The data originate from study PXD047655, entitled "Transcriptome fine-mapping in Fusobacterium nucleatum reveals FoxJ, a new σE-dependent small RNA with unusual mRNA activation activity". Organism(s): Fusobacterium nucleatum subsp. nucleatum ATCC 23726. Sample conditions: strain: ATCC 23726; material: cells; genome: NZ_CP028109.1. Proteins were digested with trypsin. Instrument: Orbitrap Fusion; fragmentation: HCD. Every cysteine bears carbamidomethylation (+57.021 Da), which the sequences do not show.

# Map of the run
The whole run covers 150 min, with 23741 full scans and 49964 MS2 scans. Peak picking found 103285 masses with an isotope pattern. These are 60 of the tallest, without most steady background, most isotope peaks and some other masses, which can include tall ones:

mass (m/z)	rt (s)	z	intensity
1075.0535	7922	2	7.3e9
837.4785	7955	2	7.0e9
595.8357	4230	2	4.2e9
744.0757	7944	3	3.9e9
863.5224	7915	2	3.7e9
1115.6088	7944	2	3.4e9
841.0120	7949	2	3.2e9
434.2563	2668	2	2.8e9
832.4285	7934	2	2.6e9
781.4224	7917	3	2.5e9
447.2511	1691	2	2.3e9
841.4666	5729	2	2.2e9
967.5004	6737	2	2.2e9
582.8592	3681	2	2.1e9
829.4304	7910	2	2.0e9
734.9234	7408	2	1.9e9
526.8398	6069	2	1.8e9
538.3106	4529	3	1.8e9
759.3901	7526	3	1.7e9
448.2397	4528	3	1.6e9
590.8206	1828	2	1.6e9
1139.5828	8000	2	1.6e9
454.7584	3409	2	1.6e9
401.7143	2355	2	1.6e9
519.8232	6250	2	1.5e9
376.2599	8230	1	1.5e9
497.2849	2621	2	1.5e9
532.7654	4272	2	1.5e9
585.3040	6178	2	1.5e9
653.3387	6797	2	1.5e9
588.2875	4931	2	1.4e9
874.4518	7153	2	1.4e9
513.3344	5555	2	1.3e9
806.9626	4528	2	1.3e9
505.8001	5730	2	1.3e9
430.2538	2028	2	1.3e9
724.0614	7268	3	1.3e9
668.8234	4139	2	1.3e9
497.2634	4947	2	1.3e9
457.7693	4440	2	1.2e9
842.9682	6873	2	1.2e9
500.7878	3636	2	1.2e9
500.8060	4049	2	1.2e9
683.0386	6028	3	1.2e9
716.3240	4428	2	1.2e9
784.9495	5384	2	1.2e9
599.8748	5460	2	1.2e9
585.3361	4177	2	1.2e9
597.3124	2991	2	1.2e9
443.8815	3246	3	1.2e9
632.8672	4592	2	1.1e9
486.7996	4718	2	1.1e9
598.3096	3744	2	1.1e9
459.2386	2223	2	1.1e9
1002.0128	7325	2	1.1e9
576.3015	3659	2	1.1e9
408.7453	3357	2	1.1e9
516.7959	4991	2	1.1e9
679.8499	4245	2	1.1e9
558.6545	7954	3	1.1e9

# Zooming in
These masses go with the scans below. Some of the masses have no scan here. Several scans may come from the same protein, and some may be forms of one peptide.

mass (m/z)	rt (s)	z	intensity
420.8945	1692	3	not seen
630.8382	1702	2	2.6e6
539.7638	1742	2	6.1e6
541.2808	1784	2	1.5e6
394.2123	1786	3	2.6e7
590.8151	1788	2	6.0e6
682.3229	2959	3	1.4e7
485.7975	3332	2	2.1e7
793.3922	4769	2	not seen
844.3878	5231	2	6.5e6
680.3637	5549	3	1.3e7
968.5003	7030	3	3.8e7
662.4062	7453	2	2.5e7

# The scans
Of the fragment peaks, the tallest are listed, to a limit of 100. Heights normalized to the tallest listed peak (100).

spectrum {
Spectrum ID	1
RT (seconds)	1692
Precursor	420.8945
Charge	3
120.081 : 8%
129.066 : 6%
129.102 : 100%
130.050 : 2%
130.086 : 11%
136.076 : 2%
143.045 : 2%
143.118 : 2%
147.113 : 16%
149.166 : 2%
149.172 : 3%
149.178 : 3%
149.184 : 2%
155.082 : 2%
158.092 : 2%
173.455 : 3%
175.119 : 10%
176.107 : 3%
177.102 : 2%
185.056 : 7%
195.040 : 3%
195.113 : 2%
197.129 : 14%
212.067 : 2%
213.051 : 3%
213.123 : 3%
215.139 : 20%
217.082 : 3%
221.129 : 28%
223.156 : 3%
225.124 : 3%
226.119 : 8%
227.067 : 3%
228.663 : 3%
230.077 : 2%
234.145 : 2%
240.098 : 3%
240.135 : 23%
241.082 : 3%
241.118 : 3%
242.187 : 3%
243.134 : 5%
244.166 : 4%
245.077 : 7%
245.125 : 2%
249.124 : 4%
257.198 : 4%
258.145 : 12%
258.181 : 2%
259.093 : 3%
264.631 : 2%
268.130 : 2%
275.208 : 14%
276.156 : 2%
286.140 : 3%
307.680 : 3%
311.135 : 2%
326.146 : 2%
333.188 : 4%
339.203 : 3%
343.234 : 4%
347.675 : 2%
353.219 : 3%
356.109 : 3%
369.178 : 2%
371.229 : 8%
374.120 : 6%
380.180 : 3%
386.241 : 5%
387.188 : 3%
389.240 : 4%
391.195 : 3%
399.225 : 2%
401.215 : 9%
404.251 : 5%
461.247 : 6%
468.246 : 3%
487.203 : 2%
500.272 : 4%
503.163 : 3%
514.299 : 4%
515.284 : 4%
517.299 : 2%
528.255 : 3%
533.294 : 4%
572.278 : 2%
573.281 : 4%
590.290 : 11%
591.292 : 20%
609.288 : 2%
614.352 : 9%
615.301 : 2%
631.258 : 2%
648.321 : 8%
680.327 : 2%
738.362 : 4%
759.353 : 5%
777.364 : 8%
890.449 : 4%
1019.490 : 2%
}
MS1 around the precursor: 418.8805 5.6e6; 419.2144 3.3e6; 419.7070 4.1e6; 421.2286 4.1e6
Annotated peaks: y1 +K = 147.113 | y2 +K = 275.208 | y3 +E = 404.251 | y4 +E = 533.294 | y5 +D = 648.321 | y6 +E = 777.364 | y7 +I = 890.449 | y8 +E = 1019.490 | b2 +IK = 242.187 | b3 +E = 371.229 | y1-H2O = 129.102 | y1-NH3 = 130.086 | y2-H2O = 257.198 | y2-NH3 = 258.181 | y3-H2O = 386.241 | y4-H2O = 515.284 | y4-H2O 2+ = 258.145 | y6-H2O = 759.353 | y6-H2O 2+ = 380.180 | b3-H2O = 353.219 | b4-NH3 2+ = 234.145 | a3 = 343.234 | int. EDE-H2O = 356.109 | int. EEK-H2O = 369.178 | int. EDE = 374.120 | int. EEK = 387.188 | int. EIED = 487.203 | int. KEIE = 500.272 | int. EDEE = 503.163
Leading candidate: IKEIEDEEKK 0.99

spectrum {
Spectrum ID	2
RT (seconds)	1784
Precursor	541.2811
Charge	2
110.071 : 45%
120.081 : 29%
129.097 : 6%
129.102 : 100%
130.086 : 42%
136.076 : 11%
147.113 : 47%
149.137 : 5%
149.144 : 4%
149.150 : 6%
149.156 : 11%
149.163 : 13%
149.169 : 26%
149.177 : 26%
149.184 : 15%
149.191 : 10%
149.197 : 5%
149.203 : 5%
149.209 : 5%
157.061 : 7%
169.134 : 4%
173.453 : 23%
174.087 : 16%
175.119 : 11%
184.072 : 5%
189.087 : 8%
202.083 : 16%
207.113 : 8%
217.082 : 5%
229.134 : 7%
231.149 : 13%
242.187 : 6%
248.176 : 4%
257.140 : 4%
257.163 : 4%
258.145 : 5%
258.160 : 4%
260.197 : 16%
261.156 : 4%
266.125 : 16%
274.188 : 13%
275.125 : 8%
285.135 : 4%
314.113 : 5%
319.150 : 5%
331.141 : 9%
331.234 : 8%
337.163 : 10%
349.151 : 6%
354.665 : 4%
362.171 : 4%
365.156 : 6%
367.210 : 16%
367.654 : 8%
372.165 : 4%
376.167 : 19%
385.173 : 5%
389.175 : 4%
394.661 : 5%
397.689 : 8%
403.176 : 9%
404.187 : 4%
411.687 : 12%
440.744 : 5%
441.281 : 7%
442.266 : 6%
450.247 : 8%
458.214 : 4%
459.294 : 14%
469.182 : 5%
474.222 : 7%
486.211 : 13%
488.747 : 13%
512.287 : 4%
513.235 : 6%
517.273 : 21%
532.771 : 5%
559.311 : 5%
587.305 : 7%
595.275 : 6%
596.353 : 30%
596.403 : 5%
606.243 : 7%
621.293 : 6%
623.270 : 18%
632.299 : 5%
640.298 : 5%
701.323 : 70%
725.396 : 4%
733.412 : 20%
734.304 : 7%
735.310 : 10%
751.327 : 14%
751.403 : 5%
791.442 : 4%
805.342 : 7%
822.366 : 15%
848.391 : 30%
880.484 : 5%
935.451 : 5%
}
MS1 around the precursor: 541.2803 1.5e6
Annotated peaks: y1 +K = 147.113 | y2 +L = 260.197 | y3 +A = 331.234 | y4 +Q = 459.294 | y5 +H = 596.353 | y6 +H = 733.412 | y6 2+ = 367.210 | y7 +F = 880.484 | y7 2+ = 440.744 | b2 +NS = 202.083 | b3 +F = 349.151 | b4 +H = 486.211 | b5 +H = 623.270 | b6 +Q = 751.327 | b6 2+ = 376.167 | b7 +A = 822.366 | b7 2+ = 411.687 | b8 +L = 935.451 | y1-H2O = 129.102 | y1-NH3 = 130.086 | y2-H2O = 242.187 | y4-H2O = 441.281 | y4-NH3 = 442.266 | b2-H2O = 184.072 | b3-H2O = 331.141 | b4-NH3 = 469.182 | b5-NH3 = 606.243 | b6-NH3 = 734.304 | b6-NH3 2+ = 367.654 | b7-NH3 = 805.342 | b7-NH3 2+ = 403.176 | a2 = 174.087 | a4 = 458.214 | a5 = 595.275 | precursor-NH3 2+ = 532.771 | int. FH-CO = 257.140 | int. HQ = 266.125 | int. HH = 275.125 | int. FH = 285.135 | int. HQA = 337.163 | int. SFH = 372.165 | int. HQAL = 450.247 | int. HHQA = 474.222 | H immonium = 110.071 | F immonium = 120.081
Leading candidate: NSFHHQALK 0.99

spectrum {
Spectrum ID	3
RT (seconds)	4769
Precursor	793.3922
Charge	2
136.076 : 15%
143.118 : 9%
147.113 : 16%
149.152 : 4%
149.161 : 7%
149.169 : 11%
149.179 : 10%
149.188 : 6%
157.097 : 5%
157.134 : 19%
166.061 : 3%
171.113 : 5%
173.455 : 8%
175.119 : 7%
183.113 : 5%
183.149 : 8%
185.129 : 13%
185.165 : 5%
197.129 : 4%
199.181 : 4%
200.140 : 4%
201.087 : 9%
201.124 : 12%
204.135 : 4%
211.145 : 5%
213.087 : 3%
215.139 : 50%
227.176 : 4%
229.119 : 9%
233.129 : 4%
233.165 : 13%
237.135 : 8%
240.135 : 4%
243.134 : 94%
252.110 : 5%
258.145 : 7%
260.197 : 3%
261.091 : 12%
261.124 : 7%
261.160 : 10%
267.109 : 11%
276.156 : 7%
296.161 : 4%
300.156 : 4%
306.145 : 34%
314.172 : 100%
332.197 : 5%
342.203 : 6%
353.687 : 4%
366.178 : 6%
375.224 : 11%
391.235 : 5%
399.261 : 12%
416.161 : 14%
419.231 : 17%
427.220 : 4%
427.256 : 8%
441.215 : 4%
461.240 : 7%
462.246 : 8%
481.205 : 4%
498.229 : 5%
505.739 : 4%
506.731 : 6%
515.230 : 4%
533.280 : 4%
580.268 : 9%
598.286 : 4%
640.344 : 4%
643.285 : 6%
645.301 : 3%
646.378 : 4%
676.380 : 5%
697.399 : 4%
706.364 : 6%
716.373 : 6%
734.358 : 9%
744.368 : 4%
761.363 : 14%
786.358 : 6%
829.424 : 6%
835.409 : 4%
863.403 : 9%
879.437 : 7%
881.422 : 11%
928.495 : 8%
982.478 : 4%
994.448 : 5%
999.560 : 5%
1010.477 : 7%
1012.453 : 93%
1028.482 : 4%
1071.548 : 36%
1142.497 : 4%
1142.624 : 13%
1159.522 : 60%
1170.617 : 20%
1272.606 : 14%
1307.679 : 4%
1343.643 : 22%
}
Annotated peaks: y3 +HEM = 416.161 | y4 +V = 515.230 | y6 +RD = 786.358 | y8 +PE = 1012.453 | y8 2+ = 506.731 | y9 +F = 1159.522 | y9 2+ = 580.268 | y10 +I = 1272.606 | y11 +A = 1343.643 | b2 +LE = 243.134 | b3 +A = 314.172 | b4 +I = 427.256 | b9 = 1071.548 | b10 +V = 1170.617 | b11 +H = 1307.679 | y2-H2O = 261.091 | y8-H2O = 994.448 | y9-NH3 = 1142.497 | b3-H2O = 296.161 | a2 = 215.139 | a4 = 399.261 | a10 = 1142.624 | int. AI-CO = 157.134 | int. AI = 185.129 | int. EA = 201.087 | int. IF-CO = 233.165 | int. VH = 237.135 | int. IF = 261.160 | int. HE = 267.109 | int. AIF = 332.197 | int. VHE = 366.178 | int. EAIF = 461.240 | int. DVHE = 481.205 | int. PERD = 498.229 | int. PERDVH = 734.358
Leading candidate: LEAIFPERDVHEM 0.99

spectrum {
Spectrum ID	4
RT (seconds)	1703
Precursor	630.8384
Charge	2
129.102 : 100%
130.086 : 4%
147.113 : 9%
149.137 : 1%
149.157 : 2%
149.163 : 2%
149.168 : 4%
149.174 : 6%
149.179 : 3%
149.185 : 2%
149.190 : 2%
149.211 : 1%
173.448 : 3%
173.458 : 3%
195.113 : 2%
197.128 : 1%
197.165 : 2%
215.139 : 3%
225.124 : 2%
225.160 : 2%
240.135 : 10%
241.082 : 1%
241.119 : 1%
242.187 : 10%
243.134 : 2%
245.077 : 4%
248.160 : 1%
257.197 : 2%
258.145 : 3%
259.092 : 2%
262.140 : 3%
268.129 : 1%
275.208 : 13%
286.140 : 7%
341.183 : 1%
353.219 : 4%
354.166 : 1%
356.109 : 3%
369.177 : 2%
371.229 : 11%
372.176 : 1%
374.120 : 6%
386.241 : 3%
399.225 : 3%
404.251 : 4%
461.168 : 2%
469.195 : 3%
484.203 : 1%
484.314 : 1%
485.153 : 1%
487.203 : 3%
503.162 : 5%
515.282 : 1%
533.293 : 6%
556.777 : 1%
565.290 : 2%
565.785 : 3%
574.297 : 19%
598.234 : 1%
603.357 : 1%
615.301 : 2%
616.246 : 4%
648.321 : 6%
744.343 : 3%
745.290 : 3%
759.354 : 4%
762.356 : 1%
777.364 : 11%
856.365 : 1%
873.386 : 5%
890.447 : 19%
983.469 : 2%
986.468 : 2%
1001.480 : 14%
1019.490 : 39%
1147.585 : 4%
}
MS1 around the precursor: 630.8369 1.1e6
The same neutral mass as scan 1, in a different charge state and at about the same time. The peaks in common include that scan's y1, y2, y3, y4, y5, y6, y7 and y8.
Annotated peaks: y1 +K = 147.113 | y2 +K = 275.208 | y3 +E = 404.251 | y4 +E = 533.293 | y5 +D = 648.321 | y6 +E = 777.364 | y7 +I = 890.447 | y8 +E = 1019.490 | y9 +K = 1147.585 | y9 2+ = 574.297 | b2 +IK = 242.187 | b3 +E = 371.229 | b4 +I = 484.314 | b8 = 986.468 | y1-H2O = 129.102 | y1-NH3 = 130.086 | y2-H2O = 257.197 | y3-H2O = 386.241 | y4-H2O = 515.282 | y6-H2O = 759.354 | y8-H2O = 1001.480 | y9-H2O 2+ = 565.290 | y9-NH3 2+ = 565.785 | b2-NH3 = 225.160 | b3-H2O = 353.219 | int. EI-CO = 215.139 | int. EI-H2O = 225.124 | int. KE-H2O = 240.135 | int. EE-H2O = 241.082 | int. EI = 243.134 | int. ED = 245.077 | int. KE = 258.145 | int. EE = 259.092 | int. EIE-H2O = 354.166 | int. EDE-H2O = 356.109 | int. EIE = 372.176 | int. EDE = 374.120 | int. EIED = 487.203 | int. EDEE = 503.162
Leading candidate: IKEIEDEEKK 0.99

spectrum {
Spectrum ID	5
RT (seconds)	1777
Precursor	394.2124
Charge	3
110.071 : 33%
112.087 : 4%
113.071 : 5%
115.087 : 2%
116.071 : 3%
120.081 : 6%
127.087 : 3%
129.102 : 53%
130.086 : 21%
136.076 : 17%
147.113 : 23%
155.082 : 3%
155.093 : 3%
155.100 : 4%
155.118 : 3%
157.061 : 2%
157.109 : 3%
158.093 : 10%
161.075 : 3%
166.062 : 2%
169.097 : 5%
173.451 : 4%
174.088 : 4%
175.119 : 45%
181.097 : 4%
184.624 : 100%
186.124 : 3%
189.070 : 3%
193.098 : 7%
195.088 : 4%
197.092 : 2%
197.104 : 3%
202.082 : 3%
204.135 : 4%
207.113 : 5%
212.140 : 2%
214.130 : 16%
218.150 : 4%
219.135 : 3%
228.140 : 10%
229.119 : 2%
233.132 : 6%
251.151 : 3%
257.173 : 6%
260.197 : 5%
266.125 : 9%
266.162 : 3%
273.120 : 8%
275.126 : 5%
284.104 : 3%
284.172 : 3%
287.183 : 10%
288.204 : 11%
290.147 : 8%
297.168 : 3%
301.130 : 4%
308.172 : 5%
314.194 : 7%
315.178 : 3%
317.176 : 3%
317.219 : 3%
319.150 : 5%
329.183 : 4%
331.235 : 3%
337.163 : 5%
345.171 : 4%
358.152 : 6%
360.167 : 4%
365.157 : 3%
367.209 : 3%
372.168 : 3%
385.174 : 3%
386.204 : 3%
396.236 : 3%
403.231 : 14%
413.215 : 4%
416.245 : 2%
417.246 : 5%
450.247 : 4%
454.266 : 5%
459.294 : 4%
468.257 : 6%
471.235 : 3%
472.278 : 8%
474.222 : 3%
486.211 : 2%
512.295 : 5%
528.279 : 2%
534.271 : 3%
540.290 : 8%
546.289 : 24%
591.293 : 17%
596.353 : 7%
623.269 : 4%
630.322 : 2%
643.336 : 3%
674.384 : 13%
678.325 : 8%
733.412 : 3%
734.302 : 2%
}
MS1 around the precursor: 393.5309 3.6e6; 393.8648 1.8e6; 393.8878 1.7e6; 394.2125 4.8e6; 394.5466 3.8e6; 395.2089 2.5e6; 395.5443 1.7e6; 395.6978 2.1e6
Relative to scan 2, this peptide measures about 99.07 Da heavier. The two peak together, so the shorter may have broken off the longer in the ion source. The peaks in common include that scan's y1, y2, y3, y4, y5, y6 and y6 2+.
Annotated peaks: y1 +K = 147.113 | y2 +L = 260.197 | y3 +A = 331.235 | y4 +Q = 459.294 | y5 +H = 596.353 | y6 +H = 733.412 | y6 2+ = 367.209 | y1-H2O = 129.102 | y1-NH3 = 130.086 | b2-NH3 = 197.092 | a2 = 186.124 | H immonium = 110.071 | F immonium = 120.081
Leading candidate: VNSFHHQALK 0.99

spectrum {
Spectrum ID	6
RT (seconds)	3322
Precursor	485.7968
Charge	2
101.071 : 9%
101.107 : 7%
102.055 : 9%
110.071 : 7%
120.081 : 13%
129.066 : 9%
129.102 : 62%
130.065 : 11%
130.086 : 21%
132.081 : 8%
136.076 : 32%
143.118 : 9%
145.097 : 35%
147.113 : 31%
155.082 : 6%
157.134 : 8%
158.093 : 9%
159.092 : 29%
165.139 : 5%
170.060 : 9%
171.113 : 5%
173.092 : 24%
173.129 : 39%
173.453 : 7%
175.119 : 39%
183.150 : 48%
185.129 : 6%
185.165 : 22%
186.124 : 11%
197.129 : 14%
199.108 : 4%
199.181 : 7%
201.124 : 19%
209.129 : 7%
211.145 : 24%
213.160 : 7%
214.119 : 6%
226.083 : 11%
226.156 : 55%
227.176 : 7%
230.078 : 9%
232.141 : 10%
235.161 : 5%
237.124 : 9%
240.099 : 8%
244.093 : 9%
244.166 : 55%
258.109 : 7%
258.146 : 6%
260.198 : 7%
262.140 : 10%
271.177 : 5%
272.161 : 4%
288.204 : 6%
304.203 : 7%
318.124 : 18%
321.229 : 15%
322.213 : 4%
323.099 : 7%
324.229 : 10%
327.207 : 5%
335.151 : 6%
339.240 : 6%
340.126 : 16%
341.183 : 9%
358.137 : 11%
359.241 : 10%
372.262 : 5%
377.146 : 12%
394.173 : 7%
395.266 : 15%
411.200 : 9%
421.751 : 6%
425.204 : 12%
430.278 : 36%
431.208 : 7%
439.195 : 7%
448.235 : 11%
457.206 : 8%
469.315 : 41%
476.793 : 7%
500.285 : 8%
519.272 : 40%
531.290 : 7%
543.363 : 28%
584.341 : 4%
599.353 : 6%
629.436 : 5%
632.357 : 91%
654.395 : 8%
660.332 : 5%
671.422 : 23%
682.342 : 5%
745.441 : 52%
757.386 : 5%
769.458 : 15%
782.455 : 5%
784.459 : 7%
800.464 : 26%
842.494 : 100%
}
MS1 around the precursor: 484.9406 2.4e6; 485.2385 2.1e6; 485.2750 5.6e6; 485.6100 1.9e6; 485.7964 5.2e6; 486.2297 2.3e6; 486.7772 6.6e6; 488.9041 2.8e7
Annotated peaks: y1 +R = 175.119 | y2 +C = 335.151 | y3 +I = 448.235 | y4 +A = 519.272 | y5 +L = 632.357 | y6 +I = 745.441 | y7 +P = 842.494 | y7 2+ = 421.751 | b2 +KP = 226.156 | b3 +I = 339.240 | y1-NH3 = 158.093 | y2-NH3 = 318.124 | y3-NH3 = 431.208 | b2-NH3 = 209.129 | b3-H2O = 321.229 | b3-NH3 = 322.213 | a1 = 101.107 | precursor-H2O 2+ = 476.793 | int. PIL = 324.229 | int. PILA = 395.266
Leading candidate: KPILAICR 0.99
Apparently also in the isolation window: ENNVIVTVDPKPK (3+), giving y1 = 147.113 | b2 = 244.093 | y2 = 244.166 | b3 = 358.137 | y3 = 372.262 | b4 = 457.206 | y4 = 469.315 | y5 = 584.341 | y7 = 784.459

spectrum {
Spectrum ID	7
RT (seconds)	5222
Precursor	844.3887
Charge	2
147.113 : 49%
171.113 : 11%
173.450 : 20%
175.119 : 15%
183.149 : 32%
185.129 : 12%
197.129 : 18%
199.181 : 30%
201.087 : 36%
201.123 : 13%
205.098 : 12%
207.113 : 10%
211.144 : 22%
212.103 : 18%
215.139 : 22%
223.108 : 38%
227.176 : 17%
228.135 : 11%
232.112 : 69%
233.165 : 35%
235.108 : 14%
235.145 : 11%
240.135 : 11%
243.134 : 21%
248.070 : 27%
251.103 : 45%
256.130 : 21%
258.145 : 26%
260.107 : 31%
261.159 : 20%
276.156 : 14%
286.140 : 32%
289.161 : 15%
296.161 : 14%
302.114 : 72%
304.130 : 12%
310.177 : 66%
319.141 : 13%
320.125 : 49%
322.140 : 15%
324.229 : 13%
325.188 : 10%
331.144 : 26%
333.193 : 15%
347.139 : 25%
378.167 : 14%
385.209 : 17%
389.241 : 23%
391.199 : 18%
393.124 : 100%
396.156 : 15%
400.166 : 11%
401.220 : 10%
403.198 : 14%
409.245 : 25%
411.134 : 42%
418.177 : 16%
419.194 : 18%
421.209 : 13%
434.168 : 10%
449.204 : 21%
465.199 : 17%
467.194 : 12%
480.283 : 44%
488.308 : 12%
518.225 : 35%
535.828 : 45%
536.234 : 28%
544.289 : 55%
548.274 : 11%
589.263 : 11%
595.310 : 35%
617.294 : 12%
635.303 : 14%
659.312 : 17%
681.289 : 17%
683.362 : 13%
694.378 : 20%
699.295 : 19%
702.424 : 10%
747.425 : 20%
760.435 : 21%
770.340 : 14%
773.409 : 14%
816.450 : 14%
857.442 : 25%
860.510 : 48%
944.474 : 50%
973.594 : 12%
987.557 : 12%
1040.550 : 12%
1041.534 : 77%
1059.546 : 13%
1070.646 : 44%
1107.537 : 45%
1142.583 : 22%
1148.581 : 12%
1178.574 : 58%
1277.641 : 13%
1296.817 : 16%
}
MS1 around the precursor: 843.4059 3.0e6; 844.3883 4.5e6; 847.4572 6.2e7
Annotated peaks: y1 +K = 147.113 | y2 +Y = 310.177 | y3 +V = 409.245 | y4 +A = 480.283 | y5 +D = 595.310 | y6 +V = 694.378 | y7 +Y = 857.442 | y8 +S = 944.474 | y9 +Y = 1107.537 | y10 +A = 1178.574 | y11 +V = 1277.641 | b2 +YS = 251.103 | b3 +C = 411.134 | b3-H2O = 393.124 | a2 = 223.108 | int. VDA = 286.140 | int. AYS-H2O = 304.130 | int. AYS = 322.140 | int. CVA = 331.144 | int. SCV = 347.139 | int. YVD = 378.167 | int. VDAV = 385.209 | int. SCVA = 418.177 | int. VAYS = 421.209 | int. YVDA = 449.204 | int. SYVD = 465.199
Leading candidate: YSCVAYSYVDAVYK 0.99

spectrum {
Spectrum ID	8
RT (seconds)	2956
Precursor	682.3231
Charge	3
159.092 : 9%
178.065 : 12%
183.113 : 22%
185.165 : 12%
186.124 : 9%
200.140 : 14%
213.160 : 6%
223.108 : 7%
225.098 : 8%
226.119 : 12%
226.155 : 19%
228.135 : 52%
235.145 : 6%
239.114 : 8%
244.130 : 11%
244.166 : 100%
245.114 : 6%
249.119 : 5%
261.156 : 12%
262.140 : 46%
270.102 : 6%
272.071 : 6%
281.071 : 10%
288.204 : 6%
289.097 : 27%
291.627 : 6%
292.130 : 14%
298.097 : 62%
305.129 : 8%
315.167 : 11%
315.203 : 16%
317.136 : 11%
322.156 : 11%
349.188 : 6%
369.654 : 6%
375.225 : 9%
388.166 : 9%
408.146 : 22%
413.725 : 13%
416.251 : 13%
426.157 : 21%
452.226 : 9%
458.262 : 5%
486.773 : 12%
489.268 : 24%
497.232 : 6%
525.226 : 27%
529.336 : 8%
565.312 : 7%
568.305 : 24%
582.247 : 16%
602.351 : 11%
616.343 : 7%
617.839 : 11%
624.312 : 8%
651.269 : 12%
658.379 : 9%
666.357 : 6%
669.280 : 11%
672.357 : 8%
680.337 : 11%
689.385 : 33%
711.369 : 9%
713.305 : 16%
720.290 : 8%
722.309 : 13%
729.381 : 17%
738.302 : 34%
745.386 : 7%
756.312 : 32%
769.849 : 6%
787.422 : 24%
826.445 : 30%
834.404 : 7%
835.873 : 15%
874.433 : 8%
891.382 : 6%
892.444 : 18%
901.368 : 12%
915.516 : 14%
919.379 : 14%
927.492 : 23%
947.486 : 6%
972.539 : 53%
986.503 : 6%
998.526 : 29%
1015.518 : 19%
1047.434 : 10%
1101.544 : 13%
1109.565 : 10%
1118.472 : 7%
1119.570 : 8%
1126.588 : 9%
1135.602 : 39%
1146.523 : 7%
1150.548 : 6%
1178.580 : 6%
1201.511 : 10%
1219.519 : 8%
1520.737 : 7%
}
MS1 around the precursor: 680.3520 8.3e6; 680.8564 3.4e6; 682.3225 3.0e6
Annotated peaks: y2 +DK = 262.140 | y3 +I = 375.225 | y4 +N = 489.268 | y5 +I = 602.351 | y6 +S = 689.385 | y7 +H = 826.445 | y7 2+ = 413.725 | y8 +T = 927.492 | y9 +A = 998.526 | y10 +Q = 1126.588 | y14 = 1520.737 | y16 2+ +QV = 874.433 | b2 +HC = 298.097 | b3 +Q = 426.157 | b4 +V = 525.226 | b5 +G = 582.247 | b5 2+ = 291.627 | b6 +S = 669.280 | b7 +S = 756.312 | b8 +Y = 919.379 | b9 +Q = 1047.434 | b10 +A = 1118.472 | b11 +T = 1219.519 | b13 2+ +HS = 722.309 | b15 2+ +IN = 835.873 | y2-H2O = 244.130 | y2-NH3 = 245.114 | y6-NH3 = 672.357 | y10-NH3 = 1109.565 | y12-NH3 2+ = 680.337 | b3-H2O = 408.146 | b6-H2O = 651.269 | b7-H2O = 738.302 | b7-H2O 2+ = 369.654 | b8-H2O = 901.368 | b11-H2O = 1201.511 | b13-H2O 2+ = 713.305 | b14-H2O 2+ = 769.849 | a2 = 270.102 | a4 = 497.232 | a8 = 891.382 | int. HS = 225.098 | int. TH = 239.114 | int. CQ = 289.097 | int. YQ = 292.130 | int. SIN = 315.167 | int. CQV = 388.166 | int. HSIN = 452.226
Leading candidate: HCQVGSSYQATHSINIDK 0.99
Apparently also in the isolation window: GAVYGKEELTAPK (2+), giving b3 = 228.135 | y2 = 244.166 | y3 = 315.203 | y4 = 416.251 | y5 = 529.336 | y6 = 658.379 | y7 = 787.422 | b8 = 834.404 | y8 = 915.516 | b9 = 947.486 | y9 = 972.539 | b11 = 1119.570 | y10 = 1135.602

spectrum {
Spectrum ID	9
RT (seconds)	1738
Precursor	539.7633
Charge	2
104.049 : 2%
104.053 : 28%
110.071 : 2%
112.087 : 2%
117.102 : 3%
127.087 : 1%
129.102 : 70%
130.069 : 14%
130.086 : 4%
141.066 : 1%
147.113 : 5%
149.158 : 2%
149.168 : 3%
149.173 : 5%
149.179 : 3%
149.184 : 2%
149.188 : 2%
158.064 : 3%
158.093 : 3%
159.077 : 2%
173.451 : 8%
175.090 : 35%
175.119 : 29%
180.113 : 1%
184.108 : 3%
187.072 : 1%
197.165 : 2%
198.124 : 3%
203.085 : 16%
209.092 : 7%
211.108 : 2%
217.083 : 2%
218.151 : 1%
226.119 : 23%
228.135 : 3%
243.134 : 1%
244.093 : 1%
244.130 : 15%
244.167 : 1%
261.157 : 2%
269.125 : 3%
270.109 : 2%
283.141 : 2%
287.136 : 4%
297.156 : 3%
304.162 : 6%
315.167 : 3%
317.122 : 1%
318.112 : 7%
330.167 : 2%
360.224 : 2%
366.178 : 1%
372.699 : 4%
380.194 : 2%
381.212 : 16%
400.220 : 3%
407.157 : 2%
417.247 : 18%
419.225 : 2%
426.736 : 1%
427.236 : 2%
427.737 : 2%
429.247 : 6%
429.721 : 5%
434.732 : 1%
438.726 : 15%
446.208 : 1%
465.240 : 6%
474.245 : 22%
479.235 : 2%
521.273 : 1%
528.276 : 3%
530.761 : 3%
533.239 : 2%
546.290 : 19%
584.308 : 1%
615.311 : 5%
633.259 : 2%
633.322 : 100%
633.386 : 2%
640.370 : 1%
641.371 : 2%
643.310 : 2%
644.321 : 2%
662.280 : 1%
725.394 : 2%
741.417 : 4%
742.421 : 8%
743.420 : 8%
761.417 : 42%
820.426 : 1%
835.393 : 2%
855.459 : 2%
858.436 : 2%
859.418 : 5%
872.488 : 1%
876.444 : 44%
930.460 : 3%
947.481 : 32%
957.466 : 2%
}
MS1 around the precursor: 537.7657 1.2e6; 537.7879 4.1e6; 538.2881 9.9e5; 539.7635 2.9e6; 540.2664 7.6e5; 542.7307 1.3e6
Annotated peaks: y1 +R = 175.119 | y2 +E = 304.162 | y3 +I = 417.247 | y4 +E = 546.290 | y5 +S = 633.322 | y6 +K = 761.417 | y6 2+ = 381.212 | y7 +D = 876.444 | y7 2+ = 438.726 | y8 +A = 947.481 | y8 2+ = 474.245 | b2 +MA = 203.085 | b3 +D = 318.112 | b4 +K = 446.208 | b5 +S = 533.239 | b6 +E = 662.280 | y1-NH3 = 158.093 | y2-NH3 = 287.136 | y3-NH3 = 400.220 | y4-H2O = 528.276 | y5-H2O = 615.311 | y6-NH3 2+ = 372.699 | y7-H2O = 858.436 | y7-NH3 = 859.418 | y7-H2O 2+ = 429.721 | y8-NH3 = 930.460 | y8-H2O 2+ = 465.240 | a2 = 175.090 | precursor-H2O 2+ = 530.761 | int. AD-CO = 159.077 | int. AD = 187.072 | int. SE = 217.083 | int. EI = 243.134 | int. DK = 244.130 | int. ADK = 315.167 | int. SEI = 330.167 | M immonium = 104.053 | R-NH3 immonium = 112.087
Leading candidate: MADKSEIER 0.99

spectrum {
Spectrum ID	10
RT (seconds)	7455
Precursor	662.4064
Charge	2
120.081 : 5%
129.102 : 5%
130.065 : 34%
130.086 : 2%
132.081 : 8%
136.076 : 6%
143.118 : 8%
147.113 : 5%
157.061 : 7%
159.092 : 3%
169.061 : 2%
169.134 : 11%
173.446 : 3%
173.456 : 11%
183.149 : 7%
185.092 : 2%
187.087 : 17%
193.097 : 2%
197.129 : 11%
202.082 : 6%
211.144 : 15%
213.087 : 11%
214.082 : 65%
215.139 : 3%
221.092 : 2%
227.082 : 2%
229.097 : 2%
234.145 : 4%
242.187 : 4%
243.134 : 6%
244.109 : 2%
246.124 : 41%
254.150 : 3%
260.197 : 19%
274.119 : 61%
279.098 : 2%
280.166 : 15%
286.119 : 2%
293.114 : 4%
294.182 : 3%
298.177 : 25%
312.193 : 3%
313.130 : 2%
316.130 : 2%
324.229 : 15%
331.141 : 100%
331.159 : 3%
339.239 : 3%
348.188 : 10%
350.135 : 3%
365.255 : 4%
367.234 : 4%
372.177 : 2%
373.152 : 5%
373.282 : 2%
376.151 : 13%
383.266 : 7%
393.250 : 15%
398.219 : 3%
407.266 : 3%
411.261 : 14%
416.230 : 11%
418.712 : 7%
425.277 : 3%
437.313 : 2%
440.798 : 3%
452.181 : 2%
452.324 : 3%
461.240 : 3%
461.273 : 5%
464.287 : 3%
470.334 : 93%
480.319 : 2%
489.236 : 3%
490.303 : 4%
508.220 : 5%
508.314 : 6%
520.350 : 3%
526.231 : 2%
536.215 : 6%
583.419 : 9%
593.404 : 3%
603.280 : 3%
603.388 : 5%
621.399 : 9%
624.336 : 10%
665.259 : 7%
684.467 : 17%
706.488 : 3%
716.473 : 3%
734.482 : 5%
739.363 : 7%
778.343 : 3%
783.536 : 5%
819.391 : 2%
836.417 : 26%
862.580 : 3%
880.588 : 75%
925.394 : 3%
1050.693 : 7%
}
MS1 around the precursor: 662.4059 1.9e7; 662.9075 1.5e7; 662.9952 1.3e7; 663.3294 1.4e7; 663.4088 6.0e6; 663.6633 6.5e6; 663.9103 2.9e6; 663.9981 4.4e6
Annotated peaks: y1 +K = 147.113 | y2 +L = 260.197 | y3 +I = 373.282 | y4 +P = 470.334 | y5 +L = 583.419 | y6 +T = 684.467 | y7 +V = 783.536 | y8 +P = 880.588 | y8 2+ = 440.798 | y10 +GI = 1050.693 | b2 +SW = 274.119 | b3 +G = 331.141 | y1-H2O = 129.102 | y1-NH3 = 130.086 | y2-H2O = 242.187 | y4-H2O = 452.324 | y7-H2O 2+ = 383.266 | y8-H2O = 862.580 | b3-H2O = 313.130 | a2 = 246.124 | int. PV-CO = 169.134 | int. IP-CO = 183.149 | int. PV = 197.129 | int. IP = 211.144 | int. TL = 215.139 | int. WG = 244.109 | int. PVT-H2O = 280.166 | int. TLP-H2O = 294.182 | int. PVT = 298.177 | int. TLP = 312.193 | int. LPI = 324.229 | int. GIPV = 367.234 | int. IPVT = 411.261 | int. TLPI = 425.277 | int. LPIL = 437.313 | int. PVTLP = 508.314 | int. PVTLPI = 621.399 | W immonium = 159.092
Leading candidate: SWGIPVTLPILK 0.99
Apparently also in the isolation window: EGFGYELELIPDYLNSK (3+), giving y2 = 234.145 | y3 = 348.188 | y4 = 461.273 | y5 = 624.336 | y6 = 739.363 | y7 = 836.417 | b8 = 925.394

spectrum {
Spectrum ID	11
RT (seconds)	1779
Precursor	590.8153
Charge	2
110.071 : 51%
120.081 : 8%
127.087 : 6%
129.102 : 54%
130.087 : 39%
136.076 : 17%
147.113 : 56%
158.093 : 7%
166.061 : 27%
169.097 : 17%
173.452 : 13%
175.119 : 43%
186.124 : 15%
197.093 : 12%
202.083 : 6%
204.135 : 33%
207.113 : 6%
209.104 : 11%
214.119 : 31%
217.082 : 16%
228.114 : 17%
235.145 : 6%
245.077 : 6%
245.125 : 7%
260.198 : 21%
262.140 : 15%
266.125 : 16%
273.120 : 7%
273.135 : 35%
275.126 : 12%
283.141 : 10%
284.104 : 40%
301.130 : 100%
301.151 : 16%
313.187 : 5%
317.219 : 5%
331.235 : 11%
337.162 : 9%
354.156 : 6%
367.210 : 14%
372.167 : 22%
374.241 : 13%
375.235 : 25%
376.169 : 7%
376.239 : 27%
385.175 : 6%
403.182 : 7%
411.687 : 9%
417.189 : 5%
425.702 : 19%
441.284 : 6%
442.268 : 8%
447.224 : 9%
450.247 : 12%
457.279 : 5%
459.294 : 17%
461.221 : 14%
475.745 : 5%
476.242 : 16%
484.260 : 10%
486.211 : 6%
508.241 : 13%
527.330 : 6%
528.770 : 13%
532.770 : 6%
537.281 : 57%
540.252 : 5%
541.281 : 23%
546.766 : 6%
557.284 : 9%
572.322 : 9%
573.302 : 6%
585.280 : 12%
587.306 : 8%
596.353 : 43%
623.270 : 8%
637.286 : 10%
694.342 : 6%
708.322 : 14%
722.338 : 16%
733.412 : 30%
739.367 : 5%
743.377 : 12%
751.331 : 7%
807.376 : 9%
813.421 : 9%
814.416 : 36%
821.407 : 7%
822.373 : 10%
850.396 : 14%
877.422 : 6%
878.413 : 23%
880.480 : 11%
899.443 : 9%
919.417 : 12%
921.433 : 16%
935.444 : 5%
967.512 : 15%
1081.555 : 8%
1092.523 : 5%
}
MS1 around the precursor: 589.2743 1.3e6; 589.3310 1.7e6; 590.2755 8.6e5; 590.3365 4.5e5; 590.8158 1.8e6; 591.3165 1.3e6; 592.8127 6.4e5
Same neutral mass as scan 5, in a different charge state and at about the same time. Recurring here: that scan's y1, y2, y3, y4, y5, y6 and y6 2+.
Annotated peaks: y1 +K = 147.113 | y2 +L = 260.198 | y3 +A = 331.235 | y4 +Q = 459.294 | y5 +H = 596.353 | y6 +H = 733.412 | y6 2+ = 367.210 | y7 +F = 880.480 | y8 +S = 967.512 | y8 2+ = 484.260 | y9 +N = 1081.555 | y9 2+ = 541.281 | b2 +VN = 214.119 | b3 +S = 301.151 | b5 +FH = 585.280 | b6 +H = 722.338 | b7 +Q = 850.396 | b7 2+ = 425.702 | b8 +A = 921.433 | b8 2+ = 461.221 | y1-H2O = 129.102 | y1-NH3 = 130.087 | y4-H2O = 441.284 | y4-NH3 = 442.268 | y8-NH3 2+ = 475.745 | y9-NH3 2+ = 532.770 | b2-NH3 = 197.093 | b3-H2O = 283.141 | b7-NH3 2+ = 417.189 | a2 = 186.124 | a5 = 557.284 | a6 = 694.342 | int. QAL = 313.187 | int. HQA = 337.162 | int. SFH-H2O = 354.156 | int. SFH = 372.167 | int. HHQ = 403.182 | int. HQAL = 450.247 | int. NSFH = 486.211 | H immonium = 110.071 | F immonium = 120.081
Leading candidate: VNSFHHQALK 0.99

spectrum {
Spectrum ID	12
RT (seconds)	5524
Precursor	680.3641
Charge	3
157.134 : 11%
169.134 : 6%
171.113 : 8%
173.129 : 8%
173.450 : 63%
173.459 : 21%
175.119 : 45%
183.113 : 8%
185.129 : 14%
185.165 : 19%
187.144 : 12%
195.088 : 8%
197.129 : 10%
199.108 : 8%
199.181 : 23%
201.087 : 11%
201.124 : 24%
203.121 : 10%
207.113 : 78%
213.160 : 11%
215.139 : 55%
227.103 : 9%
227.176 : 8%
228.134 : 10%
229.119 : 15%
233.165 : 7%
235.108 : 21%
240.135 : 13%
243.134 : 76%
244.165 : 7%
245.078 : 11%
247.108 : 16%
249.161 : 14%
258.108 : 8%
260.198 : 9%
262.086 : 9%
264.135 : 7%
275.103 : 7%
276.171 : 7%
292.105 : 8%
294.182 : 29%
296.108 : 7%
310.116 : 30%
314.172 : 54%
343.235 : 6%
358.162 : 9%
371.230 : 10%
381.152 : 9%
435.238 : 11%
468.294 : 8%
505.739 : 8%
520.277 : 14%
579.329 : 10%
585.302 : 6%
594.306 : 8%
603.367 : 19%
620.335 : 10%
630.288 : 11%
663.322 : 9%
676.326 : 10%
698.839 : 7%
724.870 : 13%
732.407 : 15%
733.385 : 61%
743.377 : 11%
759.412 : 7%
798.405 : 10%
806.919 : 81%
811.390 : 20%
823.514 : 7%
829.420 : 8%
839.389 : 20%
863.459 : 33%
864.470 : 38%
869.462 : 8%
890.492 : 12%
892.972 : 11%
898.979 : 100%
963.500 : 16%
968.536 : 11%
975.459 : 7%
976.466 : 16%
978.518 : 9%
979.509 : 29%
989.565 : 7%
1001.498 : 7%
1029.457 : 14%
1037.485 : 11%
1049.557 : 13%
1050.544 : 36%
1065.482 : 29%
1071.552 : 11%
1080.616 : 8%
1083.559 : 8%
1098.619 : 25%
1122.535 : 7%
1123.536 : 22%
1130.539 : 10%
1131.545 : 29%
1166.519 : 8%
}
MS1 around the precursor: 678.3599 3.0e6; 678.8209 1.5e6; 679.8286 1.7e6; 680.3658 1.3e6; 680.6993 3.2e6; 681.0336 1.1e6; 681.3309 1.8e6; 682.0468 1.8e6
Compared with scan 3, the neutral mass is about 453.30 Da heavier. The peaks in common include that scan's b2, b3 and b9. Shifted by that mass, divided by the ion's charge: scan 3's y3 to 869.462 (y7 here), y4 to 968.536 (y8 here), y8 2+ to 733.385 (y12 2+ here), y9 2+ to 806.919 (y13 2+ here).
Annotated peaks: y1 +R = 175.119 | y5 = 603.367 | y6 +E = 732.407 | y7 +H = 869.462 | y7 2+ = 435.238 | y8 +V = 968.536 | y9 +D = 1083.559 | y10 2+ +R = 620.335 | y12 2+ +PE = 733.385 | y13 2+ +F = 806.919 | y14 2+ +I = 863.459 | y15 2+ +A = 898.979 | y16 2+ +E = 963.500 | b2 +LE = 243.134 | b3 +A = 314.172 | b9 = 1071.552 | y12-NH3 2+ = 724.870 | y13-NH3 2+ = 798.405 | b14-NH3 2+ = 811.390 | a2 = 215.139
Leading candidate: LEAIFPERDVHEMALIR 0.99

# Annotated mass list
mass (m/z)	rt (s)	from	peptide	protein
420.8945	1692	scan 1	IKEIEDEEKK	Peptidase C26 (D5RAY7)
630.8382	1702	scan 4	IKEIEDEEKK	Peptidase C26 (D5RAY7)
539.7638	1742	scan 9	MADKSEIER	Peptidase C26 (D5RAY7)
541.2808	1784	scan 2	NSFHHQALK	Peptidase C26 (D5RAY7)
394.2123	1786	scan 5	VNSFHHQALK	Peptidase C26 (D5RAY7)
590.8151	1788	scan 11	VNSFHHQALK	Peptidase C26 (D5RAY7)
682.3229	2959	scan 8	HCQVGSSYQATHSINIDK	Peptidase C26 (D5RAY7)
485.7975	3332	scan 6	KPILAICR	Peptidase C26 (D5RAY7)
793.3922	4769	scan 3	LEAIFPERDVHEM	Peptidase C26 (D5RAY7)
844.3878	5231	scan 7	YSCVAYSYVDAVYK	Peptidase C26 (D5RAY7)
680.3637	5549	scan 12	LEAIFPERDVHEMALIR	Peptidase C26 (D5RAY7)
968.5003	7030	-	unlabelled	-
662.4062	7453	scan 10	SWGIPVTLPILK	Peptidase C26 (D5RAY7)

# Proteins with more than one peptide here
- Scans 1, 2, 3, 4, 5, 6, 7, 8, 9, 10, 11 and 12: 10 peptides of Peptidase C26 (HMPREF0397_0372, D5RAY7). These scans cover residues 26-51, 87-103, 110-117, 144-161, 168-186 and 273-282 of its 289 residues.